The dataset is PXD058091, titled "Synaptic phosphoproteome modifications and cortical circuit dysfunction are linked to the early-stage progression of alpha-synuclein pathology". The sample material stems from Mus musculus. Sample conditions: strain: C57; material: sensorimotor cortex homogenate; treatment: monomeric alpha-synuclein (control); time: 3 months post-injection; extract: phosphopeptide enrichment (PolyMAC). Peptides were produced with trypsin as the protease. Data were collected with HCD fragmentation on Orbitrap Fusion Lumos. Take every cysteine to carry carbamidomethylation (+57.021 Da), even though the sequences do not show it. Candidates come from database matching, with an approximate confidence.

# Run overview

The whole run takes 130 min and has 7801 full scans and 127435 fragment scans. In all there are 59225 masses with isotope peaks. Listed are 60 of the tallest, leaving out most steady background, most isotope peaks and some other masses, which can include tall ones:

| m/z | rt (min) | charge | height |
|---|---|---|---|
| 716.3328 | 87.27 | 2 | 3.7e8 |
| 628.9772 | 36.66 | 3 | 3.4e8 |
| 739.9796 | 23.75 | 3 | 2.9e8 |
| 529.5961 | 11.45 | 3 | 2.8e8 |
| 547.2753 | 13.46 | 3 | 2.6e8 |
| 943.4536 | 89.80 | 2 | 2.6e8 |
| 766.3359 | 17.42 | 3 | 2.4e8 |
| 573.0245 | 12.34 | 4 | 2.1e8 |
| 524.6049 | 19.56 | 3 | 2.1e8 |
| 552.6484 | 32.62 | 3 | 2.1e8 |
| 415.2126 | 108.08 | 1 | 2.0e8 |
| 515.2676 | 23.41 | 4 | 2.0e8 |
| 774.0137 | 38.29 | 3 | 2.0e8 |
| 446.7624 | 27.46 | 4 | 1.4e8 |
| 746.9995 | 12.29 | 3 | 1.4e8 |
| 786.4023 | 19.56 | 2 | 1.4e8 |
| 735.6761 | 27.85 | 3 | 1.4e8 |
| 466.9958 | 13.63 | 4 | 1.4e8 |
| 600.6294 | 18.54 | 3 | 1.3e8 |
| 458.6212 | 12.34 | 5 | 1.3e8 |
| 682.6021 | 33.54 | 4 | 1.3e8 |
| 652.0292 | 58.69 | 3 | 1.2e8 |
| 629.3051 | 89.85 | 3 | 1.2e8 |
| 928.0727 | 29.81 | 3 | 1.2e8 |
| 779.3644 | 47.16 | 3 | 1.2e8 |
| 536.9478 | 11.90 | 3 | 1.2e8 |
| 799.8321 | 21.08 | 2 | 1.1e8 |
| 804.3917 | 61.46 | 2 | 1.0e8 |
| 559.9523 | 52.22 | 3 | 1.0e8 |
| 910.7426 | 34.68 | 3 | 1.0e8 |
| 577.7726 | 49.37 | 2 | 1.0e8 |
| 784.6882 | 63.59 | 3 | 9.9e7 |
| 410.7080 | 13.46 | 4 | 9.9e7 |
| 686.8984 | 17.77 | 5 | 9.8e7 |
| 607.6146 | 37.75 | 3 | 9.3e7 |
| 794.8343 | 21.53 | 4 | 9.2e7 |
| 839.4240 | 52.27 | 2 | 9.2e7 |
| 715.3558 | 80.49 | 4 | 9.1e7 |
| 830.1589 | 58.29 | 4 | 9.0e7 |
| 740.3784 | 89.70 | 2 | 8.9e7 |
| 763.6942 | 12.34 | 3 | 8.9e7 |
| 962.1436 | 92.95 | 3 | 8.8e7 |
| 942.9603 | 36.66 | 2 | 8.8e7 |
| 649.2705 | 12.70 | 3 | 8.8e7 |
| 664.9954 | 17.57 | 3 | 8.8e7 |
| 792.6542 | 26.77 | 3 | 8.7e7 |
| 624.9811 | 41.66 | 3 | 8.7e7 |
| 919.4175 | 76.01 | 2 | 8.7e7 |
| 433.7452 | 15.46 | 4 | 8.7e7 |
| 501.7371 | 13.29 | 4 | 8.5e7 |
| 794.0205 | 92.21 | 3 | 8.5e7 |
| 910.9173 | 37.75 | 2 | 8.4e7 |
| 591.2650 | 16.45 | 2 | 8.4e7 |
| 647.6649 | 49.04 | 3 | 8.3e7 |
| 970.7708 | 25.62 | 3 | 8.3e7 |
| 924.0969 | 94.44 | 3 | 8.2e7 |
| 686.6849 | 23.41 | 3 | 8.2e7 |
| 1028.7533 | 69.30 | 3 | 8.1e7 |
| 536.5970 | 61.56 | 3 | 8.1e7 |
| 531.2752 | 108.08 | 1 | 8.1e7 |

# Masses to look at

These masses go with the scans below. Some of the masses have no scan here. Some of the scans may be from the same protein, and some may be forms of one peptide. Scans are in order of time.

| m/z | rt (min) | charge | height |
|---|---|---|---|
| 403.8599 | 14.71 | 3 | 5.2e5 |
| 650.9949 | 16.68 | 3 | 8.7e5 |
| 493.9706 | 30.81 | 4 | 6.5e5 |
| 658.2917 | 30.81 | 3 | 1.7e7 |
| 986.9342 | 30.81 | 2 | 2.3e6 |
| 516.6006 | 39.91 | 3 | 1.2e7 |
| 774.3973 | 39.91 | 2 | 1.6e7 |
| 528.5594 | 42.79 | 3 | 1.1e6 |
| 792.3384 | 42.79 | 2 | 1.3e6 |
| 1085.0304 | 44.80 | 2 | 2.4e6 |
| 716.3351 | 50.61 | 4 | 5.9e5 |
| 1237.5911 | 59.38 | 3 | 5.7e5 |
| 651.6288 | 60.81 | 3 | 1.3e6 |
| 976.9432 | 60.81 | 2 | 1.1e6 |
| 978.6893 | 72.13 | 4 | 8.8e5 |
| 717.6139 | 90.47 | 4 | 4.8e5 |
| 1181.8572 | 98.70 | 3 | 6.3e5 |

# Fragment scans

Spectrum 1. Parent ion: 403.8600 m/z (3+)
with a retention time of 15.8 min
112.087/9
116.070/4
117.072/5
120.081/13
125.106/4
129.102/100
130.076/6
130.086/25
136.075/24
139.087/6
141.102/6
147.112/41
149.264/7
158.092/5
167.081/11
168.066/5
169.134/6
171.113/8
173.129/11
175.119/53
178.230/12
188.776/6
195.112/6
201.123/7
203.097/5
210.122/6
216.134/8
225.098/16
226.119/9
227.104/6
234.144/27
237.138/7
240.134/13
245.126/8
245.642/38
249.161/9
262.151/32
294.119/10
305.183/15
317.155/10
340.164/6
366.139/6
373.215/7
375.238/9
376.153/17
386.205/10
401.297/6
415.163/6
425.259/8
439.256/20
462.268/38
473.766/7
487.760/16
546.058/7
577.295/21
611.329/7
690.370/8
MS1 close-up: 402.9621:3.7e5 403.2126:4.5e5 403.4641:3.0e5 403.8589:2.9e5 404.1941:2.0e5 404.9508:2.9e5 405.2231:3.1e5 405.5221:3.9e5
Assigned peaks: 175.119 is y1 +R; 262.151 is y2 +S; 375.238 is y3 +L; 462.268 is y4 +S; 577.295 is y5 +D; 690.370 is y6 +L; 216.134 is b2 +KS; 158.092 is y1-NH3; 245.126 is y2-NH3; 366.139 is b6-NH3 2+; 112.087 is immonium R-NH3
Best match: KSHS(+79.97)LDSLSR (80%) or KS(+79.97)HSLDSLSR (20%)
Positional isomers that this scan does not fully resolve.
Protein: Coiled-coil domain-containing protein 177 (Ccdc177, Q3UHB8)

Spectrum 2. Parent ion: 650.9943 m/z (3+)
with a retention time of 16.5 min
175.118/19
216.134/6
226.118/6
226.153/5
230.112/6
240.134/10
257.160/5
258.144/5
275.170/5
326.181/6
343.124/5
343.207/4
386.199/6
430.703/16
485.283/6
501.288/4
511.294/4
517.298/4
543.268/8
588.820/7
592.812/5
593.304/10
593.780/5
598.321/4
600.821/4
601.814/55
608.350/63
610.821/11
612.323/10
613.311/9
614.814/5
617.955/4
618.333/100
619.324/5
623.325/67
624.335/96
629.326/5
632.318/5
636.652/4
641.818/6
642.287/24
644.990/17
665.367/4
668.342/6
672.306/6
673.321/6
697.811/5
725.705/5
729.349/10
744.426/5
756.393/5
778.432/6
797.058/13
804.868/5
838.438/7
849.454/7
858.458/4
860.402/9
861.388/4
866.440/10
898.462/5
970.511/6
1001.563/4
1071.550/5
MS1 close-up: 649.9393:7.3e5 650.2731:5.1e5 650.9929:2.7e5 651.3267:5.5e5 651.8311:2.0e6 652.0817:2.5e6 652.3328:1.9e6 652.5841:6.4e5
Assigned peaks: 175.118 is y1 +R; 343.207 is y3 +PA; 511.294 is y5 +PA; 608.350 is y6 +P; 543.268 is y10 2+; 593.780 is y11 2+ +T; 668.342 is b8; 866.440 is b10 +PT; 588.820 is b13 2+ +PGR; 672.306 is b14 2+ +S(+79.97); 804.868 is b17 2+ +PPA; 326.181 is y3-NH3; 593.304 is b7-H2O; 623.325 is b14-H3PO4 2+; 618.333 is p-H3PO4 3+; 644.990 is p-H2O 3+; 226.118 is int. APG; 240.134 is int. AAP
Best match: RAAPGTGGPTPGRS(+79.97)PPAPAR (90%)
Protein: OTU domain-containing protein 7A (Otud7a, Q8R554)

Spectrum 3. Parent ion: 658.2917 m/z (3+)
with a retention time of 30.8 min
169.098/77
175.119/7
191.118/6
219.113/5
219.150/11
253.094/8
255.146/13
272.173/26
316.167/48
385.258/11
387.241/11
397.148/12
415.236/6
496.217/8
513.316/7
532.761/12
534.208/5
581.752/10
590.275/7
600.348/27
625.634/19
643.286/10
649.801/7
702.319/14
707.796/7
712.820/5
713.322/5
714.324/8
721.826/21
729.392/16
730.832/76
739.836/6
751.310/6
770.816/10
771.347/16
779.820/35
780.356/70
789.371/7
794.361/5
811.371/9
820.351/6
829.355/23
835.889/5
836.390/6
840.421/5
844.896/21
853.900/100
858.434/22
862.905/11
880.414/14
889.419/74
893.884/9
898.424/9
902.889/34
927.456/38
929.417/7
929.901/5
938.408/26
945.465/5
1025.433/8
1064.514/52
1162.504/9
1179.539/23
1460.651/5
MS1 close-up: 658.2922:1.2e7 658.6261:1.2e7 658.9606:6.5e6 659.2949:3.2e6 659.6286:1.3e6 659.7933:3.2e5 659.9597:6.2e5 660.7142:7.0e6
Assigned peaks: 175.119 is y1 +R; 272.173 is y2 +P; 385.258 is y3 +L; 513.316 is y4 +Q; 600.348 is y5 +S; 729.392 is y6 +E; 858.434 is y7 +E; 1025.433 is y8 +S(+79.97); 1162.504 is y9 +H; 581.752 is y9 2+; 707.796 is y11 2+ +HD; 751.310 is y12 2+ +S; 779.820 is y13 2+ +G; 829.355 is y14 2+ +V; 902.889 is y15 2+ +F; 938.408 is y16 2+ +A; 169.098 is b2 +PA; 316.167 is b3 +F; 415.236 is b4 +V; 811.371 is b8; 255.146 is y2-NH3; 840.421 is y7-H2O; 927.456 is y8-H3PO4; 1064.514 is y9-H3PO4; 532.761 is y9-H3PO4 2+; 1179.539 is y10-H3PO4; 590.275 is y10-H3PO4 2+; 702.319 is y12-H3PO4 2+; 1460.651 is y13-H3PO4; 730.832 is y13-H3PO4 2+; 770.816 is y13-H2O 2+; 820.351 is y14-H2O 2+; 853.900 is y15-H3PO4 2+; 893.884 is y15-H2O 2+; 889.419 is y16-H3PO4 2+; 929.901 is y16-NH3 2+; 387.241 is a4; 625.634 is p-H3PO4 3+; 191.118 is int. AF-CO; 219.113 is int. AF; 253.094 is int. HD; 397.148 is int. GSHD
Best match: PAFVGSHDHS(+79.97)EESQLPR (99%)
Protein: Dickkopf-related protein 3 (Dkk3, Q9QUN9)

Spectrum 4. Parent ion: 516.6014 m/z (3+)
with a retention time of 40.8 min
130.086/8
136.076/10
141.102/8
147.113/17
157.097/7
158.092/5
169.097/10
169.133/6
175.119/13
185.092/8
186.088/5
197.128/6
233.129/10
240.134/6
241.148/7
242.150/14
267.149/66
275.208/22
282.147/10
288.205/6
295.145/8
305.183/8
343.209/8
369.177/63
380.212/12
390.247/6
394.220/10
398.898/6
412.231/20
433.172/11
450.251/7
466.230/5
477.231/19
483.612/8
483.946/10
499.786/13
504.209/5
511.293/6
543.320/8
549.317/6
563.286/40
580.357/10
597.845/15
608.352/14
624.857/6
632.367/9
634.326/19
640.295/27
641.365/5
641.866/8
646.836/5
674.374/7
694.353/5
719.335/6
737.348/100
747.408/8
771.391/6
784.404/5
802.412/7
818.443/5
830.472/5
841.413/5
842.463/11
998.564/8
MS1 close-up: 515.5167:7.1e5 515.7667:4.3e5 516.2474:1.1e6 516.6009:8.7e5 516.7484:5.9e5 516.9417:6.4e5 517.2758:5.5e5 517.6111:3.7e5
Assigned peaks: 175.119 is y1 +R; 169.097 is b2 +AP; 240.134 is b3 +A; 466.230 is b5 +PE; 563.286 is b6 +P; 737.348 is b8 +SS; 158.092 is y1-NH3; 719.335 is b8-H2O; 141.102 is a2; 369.177 is int. PSSP
Best match: APAPEPSSPASGNLPR (90%)
Protein: Uncharacterized protein (Ly6g6g, Q8CAZ6)
Apparently also in the isolation window: MQKEITALAPSTMK, 3+, precursor 516.94. Ions: 147.113 is y1; 634.326 is y6; 747.408 is y7; 802.412 is b7; 818.443 is y8

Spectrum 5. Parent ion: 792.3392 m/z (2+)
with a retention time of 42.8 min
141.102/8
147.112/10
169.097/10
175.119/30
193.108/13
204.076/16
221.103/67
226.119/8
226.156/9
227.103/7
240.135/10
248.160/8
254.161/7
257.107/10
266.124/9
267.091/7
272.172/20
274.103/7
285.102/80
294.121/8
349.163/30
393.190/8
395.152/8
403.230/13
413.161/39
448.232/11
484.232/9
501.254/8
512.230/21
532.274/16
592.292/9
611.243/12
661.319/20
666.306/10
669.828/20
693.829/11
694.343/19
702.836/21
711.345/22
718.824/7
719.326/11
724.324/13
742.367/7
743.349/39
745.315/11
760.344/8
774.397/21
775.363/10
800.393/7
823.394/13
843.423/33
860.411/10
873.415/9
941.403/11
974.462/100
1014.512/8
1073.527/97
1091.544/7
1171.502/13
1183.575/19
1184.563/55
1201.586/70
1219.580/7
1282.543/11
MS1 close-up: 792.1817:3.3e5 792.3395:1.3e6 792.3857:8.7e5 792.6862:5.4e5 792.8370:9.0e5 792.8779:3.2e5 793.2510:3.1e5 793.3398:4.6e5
Assigned peaks: 175.119 is y1 +R; 403.230 is y3 +VE; 532.274 is y4 +E; 661.319 is y5 +E; 774.397 is y6 +I; 941.403 is y7 +S(+79.97); 1171.502 is y9 +VM; 718.824 is y11 2+ +HQ; 285.102 is b2 +M(+15.99)H; 413.161 is b3 +Q; 512.230 is b4 +V; 843.423 is y7-H3PO4; 974.462 is y8-H3PO4; 1073.527 is y9-H3PO4; 1201.586 is y10-H3PO4; 1282.543 is y10-NH3; 669.828 is y11-H3PO4 2+; 221.103 is b2-CH4SO; 267.091 is b2-H2O; 349.163 is b3-CH4SO; 395.152 is b3-H2O; 448.232 is b4-CH4SO; 257.107 is a2; 484.232 is a4; 743.349 is p-H3PO4 2+; 266.124 is int. HQ; 719.326 is y11 2+ iso1
Best match: M(+15.99)HQVMS(+79.97)IEEVER (99%)
Protein: Charged multivesicular body protein 6 (Chmp6, P0C0A3)

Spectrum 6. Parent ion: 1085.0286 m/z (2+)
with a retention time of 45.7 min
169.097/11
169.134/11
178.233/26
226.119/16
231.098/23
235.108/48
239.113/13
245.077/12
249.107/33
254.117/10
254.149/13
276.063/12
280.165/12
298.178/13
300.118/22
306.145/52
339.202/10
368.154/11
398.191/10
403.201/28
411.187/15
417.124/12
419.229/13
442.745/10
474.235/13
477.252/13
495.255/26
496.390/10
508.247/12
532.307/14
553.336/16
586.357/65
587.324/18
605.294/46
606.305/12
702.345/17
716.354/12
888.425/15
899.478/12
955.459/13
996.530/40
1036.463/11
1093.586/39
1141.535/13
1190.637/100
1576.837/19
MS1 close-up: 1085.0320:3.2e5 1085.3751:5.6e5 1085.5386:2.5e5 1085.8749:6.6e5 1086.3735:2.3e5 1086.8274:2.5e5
Assigned peaks: 586.357 is y5; 899.478 is y8 +PTD; 996.530 is y9 +P; 1093.586 is y10 +P; 1190.637 is y11 +P; 1576.837 is y15; 495.255 is b6-H3PO4; 339.202 is int. PQL; 411.187 is int. PPTD; 605.294 is int. PPPPTD
Best match: GASPVT(+79.97)PSTTPPPPTDPQLTK (50%) or GAS(+79.97)PVTPSTTPPPPTDPQLTK (35%)
Positional isomers that this scan does not fully resolve.
Protein: Centrosomal protein of 170 kDa protein B (Cep170b, Q80U49)

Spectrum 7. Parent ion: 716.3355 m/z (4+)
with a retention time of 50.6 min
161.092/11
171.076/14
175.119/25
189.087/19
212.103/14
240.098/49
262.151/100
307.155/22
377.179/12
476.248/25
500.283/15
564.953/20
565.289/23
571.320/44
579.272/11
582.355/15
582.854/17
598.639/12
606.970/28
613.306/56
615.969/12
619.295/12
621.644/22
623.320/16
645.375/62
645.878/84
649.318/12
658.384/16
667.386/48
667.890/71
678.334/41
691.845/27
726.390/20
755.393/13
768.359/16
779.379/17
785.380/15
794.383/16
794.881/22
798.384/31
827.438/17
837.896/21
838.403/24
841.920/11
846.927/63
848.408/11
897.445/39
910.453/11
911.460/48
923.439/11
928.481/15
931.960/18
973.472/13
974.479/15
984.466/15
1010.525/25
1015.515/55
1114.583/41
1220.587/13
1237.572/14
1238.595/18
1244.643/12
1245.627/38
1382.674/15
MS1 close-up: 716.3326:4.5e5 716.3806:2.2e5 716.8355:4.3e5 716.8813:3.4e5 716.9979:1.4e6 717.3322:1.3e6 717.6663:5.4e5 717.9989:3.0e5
Assigned peaks: 175.119 is y1 +R; 798.384 is y6; 911.460 is y7 +L; 1010.525 is y8 +V; 1244.643 is y10 +PH; 794.383 is y14 2+; 837.896 is y15 2+ +S; 565.289 is y9-H2O 2+; 785.380 is y14-H2O 2+; 691.845 is p-H3PO4 4+; 794.881 is y14 2+ iso1; 838.403 is y15 2+ iso1
Best match: KKNVTESS(+79.97)SFSGGDNPHVLYSPEFR (25%) or KKNVTES(+79.97)SSFSGGDNPHVLYSPEFR (25%) or KKNVTESSS(+79.97)FSGGDNPHVLYSPEFR (20%) or KKNVT(+79.97)ESSSFSGGDNPHVLYSPEFR (15%)
Positional isomers that this scan does not fully resolve.
Protein: Myelin-associated glycoprotein (Mag, P20917)

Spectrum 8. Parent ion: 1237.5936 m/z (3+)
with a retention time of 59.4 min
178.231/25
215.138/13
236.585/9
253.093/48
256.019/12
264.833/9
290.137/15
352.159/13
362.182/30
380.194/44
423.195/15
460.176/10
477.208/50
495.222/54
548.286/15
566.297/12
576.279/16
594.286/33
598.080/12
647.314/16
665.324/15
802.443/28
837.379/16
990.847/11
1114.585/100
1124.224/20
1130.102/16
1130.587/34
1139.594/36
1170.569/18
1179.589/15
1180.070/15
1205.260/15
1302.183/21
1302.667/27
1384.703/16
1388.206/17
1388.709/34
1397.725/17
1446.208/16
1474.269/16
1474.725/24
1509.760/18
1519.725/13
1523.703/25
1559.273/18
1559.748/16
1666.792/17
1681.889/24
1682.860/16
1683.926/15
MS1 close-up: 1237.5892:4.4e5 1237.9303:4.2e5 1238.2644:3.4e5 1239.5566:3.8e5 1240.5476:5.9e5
Assigned peaks: 802.443 is y8; 1114.585 is y11 +PNT; 1384.703 is y14 +GNV; 1681.889 is y17 +PSL; 380.194 is b3 +EIH; 495.222 is b4 +D; 594.286 is b5 +V; 665.324 is b6 +A; 837.379 is b8 +GD; 1130.102 is y23-H3PO4 2+; 1170.569 is y23-NH3 2+; 1302.183 is y27-H3PO4 2+; 1388.206 is y29-H3PO4 2+; 1509.760 is y32-H3PO4 2+; 1559.273 is y33-H3PO4 2+; 362.182 is b3-H2O; 477.208 is b4-H2O; 576.279 is b5-H2O; 647.314 is b6-H2O; 215.138 is a2; 566.297 is a5; 253.093 is int. HD; 352.159 is int. HDV; 1388.709 is y29-H3PO4 2+ iso1
Best match: EIHDVAGDGDSLGSPGPTRS(+79.97)PSLGNVPNTPASTISAR with an M+1 precursor (70%) or EIHDVAGDGDSLGSPGPT(+79.97)RSPSLGNVPNTPASTISAR with an M+1 precursor (10%) or other (20%)
Positional isomers that this scan does not fully resolve.
Protein: Centrosomal protein of 170 kDa protein B (Cep170b, Q80U49), if the peptide is right

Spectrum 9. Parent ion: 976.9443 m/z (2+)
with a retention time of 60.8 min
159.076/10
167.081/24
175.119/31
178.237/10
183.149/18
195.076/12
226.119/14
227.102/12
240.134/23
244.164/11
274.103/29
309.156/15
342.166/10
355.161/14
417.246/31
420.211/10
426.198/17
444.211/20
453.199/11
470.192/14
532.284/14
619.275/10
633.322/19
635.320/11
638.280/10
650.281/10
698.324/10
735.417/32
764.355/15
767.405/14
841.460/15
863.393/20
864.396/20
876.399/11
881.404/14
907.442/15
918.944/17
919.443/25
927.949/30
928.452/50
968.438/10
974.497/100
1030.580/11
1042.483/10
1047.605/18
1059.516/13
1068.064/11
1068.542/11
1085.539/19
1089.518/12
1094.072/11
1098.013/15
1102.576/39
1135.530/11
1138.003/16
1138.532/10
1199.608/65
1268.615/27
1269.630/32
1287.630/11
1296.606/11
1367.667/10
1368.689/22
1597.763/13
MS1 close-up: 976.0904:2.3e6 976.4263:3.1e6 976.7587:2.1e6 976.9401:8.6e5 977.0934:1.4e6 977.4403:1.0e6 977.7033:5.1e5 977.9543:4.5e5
Assigned peaks: 175.119 is y1 +R; 417.246 is y3 +LE; 633.322 is y5 +TD; 764.355 is y6 +M; 974.497 is y8 +PL; 1199.608 is y10 +PQ; 1085.539 is y9-NH3; 1597.763 is y14-H3PO4; 240.134 is b2-H2O; 355.161 is b3-H2O; 470.192 is b4-H2O; 881.404 is b8-H3PO4; 927.949 is p-H3PO4 2+; 928.452 is p-H3PO4 2+ iso1
Best match: EKDDVS(+79.97)PQPLMTDLER (99%)
Protein: Vacuolar protein sorting 13D (Vps13d, B1ART2)

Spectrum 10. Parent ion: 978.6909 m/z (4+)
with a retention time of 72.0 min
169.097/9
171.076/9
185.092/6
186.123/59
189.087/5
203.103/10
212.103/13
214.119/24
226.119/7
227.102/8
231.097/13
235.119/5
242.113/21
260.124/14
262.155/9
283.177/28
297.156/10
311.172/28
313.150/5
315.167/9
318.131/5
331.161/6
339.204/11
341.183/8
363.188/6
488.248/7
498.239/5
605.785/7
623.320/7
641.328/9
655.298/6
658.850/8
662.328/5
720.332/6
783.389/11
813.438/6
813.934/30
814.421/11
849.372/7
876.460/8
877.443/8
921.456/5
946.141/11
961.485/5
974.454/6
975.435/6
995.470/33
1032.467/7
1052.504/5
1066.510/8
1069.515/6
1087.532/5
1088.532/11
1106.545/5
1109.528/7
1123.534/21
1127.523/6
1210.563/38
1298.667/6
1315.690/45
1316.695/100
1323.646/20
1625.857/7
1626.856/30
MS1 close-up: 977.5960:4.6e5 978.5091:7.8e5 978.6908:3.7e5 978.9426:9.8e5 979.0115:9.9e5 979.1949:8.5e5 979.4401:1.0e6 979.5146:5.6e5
Assigned peaks: 363.188 is y3 +SEK; 655.298 is y5 +YE; 783.389 is y6 +K; 995.470 is y8 +PD; 498.239 is y8 2+; 1066.510 is y9 +A; 1123.534 is y10 +G; 1210.563 is y11 +S; 605.785 is y11 2+; 1323.646 is y12 +I; 662.328 is y12 2+; 1127.523 is y30 3+; 214.119 is b2 +NV; 315.167 is b3 +T; 297.156 is b3-H2O; 186.123 is a2; 226.119 is int. GAP; 313.150 is int. SGAP; 318.131 is int. TES; 341.183 is int. PDK
Best match: NVTESSSFSGGDNPHVLYS(+79.97)PEFRISGAPDKYESEK with an M+1 precursor (45%) or NVTESSSFSGGDNPHVLY(+79.97)SPEFRISGAPDKYESEK with an M+1 precursor (15%) or NVTESS(+79.97)SFSGGDNPHVLYSPEFRISGAPDKYESEK with an M+1 precursor (5%) or NVTESSS(+79.97)FSGGDNPHVLYSPEFRISGAPDKYESEK with an M+1 precursor (5%) or other (30%)
Positional isomers that this scan does not fully resolve.
Protein: Myelin-associated glycoprotein (Mag, P20917), if the peptide is right

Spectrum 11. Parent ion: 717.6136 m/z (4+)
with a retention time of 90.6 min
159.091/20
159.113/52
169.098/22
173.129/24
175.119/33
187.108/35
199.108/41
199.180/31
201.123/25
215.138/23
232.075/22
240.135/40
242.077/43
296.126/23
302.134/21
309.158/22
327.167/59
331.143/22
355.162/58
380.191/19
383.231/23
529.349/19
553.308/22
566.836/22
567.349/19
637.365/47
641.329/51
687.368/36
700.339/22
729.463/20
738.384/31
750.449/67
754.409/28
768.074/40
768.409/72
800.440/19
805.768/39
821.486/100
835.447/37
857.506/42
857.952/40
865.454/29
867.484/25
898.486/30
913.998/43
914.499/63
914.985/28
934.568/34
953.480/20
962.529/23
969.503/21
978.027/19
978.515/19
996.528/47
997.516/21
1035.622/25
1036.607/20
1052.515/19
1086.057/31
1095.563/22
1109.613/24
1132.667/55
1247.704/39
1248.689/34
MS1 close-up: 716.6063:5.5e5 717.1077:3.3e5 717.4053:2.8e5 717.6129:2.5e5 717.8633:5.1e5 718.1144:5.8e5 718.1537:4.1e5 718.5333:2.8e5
Assigned peaks: 641.329 is y5; 754.409 is y6 +L; 867.484 is y7 +L; 996.528 is y8 +E; 1109.613 is y9 +L; 687.368 is y16 3+; 768.074 is y18 3+ +LE; 805.768 is y19 3+ +I; 978.515 is y8-H2O; 1086.057 is y17-H2O 2+; 242.077 is b3-H3PO4; 355.162 is b4-H3PO4; 380.191 is int. LEH; 159.091 is immonium W; 768.409 is y18 3+ iso1
Best match: GDS(+79.97)LILEHQWELEKLELLHEVEK (90%)
Protein: Kinesin-like protein KIF1B (Kif1b, Q60575)

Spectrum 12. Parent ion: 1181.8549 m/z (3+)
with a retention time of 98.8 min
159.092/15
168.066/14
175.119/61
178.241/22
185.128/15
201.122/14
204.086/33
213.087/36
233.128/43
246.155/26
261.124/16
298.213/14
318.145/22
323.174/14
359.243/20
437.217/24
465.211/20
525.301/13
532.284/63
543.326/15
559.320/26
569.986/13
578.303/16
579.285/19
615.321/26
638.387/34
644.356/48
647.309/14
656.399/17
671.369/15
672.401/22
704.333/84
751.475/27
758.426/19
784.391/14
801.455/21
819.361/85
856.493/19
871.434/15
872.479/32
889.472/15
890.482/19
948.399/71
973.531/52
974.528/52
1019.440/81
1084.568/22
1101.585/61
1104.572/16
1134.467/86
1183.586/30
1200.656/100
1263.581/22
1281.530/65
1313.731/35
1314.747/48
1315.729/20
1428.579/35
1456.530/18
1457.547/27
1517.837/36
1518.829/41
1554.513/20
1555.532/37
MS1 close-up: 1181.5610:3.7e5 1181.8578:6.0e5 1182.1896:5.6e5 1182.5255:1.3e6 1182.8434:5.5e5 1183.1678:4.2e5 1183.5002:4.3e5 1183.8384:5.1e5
Assigned peaks: 175.119 is y1 +R; 246.155 is y2 +A; 359.243 is y3 +I; 559.320 is y5 +AE; 672.401 is y6 +I; 801.455 is y7 +E; 872.479 is y8 +A; 973.531 is y9 +T; 1101.585 is y10 +Q; 1200.656 is y11 +V; 1313.731 is y12 +I; 1517.837 is y14 +GF; 889.472 is y16 2+ +PY; 1554.513 is b13; 1084.568 is y10-NH3; 1456.530 is b13-H3PO4; 318.145 is int. PYG; 465.211 is int. PYGF; 974.528 is y9 iso1; 1518.829 is y14 iso1
Best match: S(+79.97)QGPRDTDDDEEEPDPYGFIVQTAEIAEIAR (75%) or SQGPRDT(+79.97)DDDEEEPDPYGFIVQTAEIAEIAR (15%)
Positional isomers that this scan does not fully resolve.
Protein: Centrosomal protein of 170 kDa protein B (Cep170b, Q80U49)

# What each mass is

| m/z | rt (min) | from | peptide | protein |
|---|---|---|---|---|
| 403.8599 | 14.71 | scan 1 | KSHS(+79.97)LDSLSR (site uncertain) | Ccdc177 |
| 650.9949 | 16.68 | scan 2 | RAAPGTGGPTPGRS(+79.97)PPAPAR | Otud7a |
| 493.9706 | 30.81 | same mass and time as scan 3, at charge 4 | PAFVGSHDHS(+79.97)EESQLPR | Dkk3 |
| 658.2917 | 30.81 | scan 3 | PAFVGSHDHS(+79.97)EESQLPR | Dkk3 |
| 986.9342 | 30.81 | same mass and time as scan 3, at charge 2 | PAFVGSHDHS(+79.97)EESQLPR | Dkk3 |
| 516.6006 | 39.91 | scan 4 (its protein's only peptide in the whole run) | APAPEPSSPASGNLPR | Ly6g6g (rests on one peptide) |
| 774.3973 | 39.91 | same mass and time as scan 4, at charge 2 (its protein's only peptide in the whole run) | APAPEPSSPASGNLPR | Ly6g6g (rests on one peptide) |
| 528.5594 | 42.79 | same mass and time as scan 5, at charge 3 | M(+15.99)HQVMS(+79.97)IEEVER | Chmp6 |
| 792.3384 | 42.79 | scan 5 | M(+15.99)HQVMS(+79.97)IEEVER | Chmp6 |
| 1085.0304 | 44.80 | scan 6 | GASPVT(+79.97)PSTTPPPPTDPQLTK (site uncertain) | Cep170b |
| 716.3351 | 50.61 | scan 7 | KKNVTESS(+79.97)SFSGGDNPHVLYSPEFR (site uncertain) | Mag |
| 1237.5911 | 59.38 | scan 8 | EIHDVAGDGDSLGSPGPTRS(+79.97)PSLGNVPNTPASTISAR with an M+1 precursor (uncertain) | Cep170b, if the peptide is right |
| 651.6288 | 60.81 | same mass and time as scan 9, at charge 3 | EKDDVS(+79.97)PQPLMTDLER | Vps13d |
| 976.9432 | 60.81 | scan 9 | EKDDVS(+79.97)PQPLMTDLER | Vps13d |
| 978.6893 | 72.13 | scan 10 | NVTESSSFSGGDNPHVLYS(+79.97)PEFRISGAPDKYESEK with an M+1 precursor (only a guess) | Mag, if the peptide is right |
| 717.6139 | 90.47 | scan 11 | GDS(+79.97)LILEHQWELEKLELLHEVEK | Kif1b |
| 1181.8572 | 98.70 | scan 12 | S(+79.97)QGPRDTDDDEEEPDPYGFIVQTAEIAEIAR (site uncertain) | Cep170b |

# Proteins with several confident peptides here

- Scans 6 and 12: 2 peptides of Centrosomal protein of 170 kDa protein B (Cep170b, Q80U49). These scans cover residues 532-552 and 1283-1313 of its 1574 residues. Scan 8 may belong here too.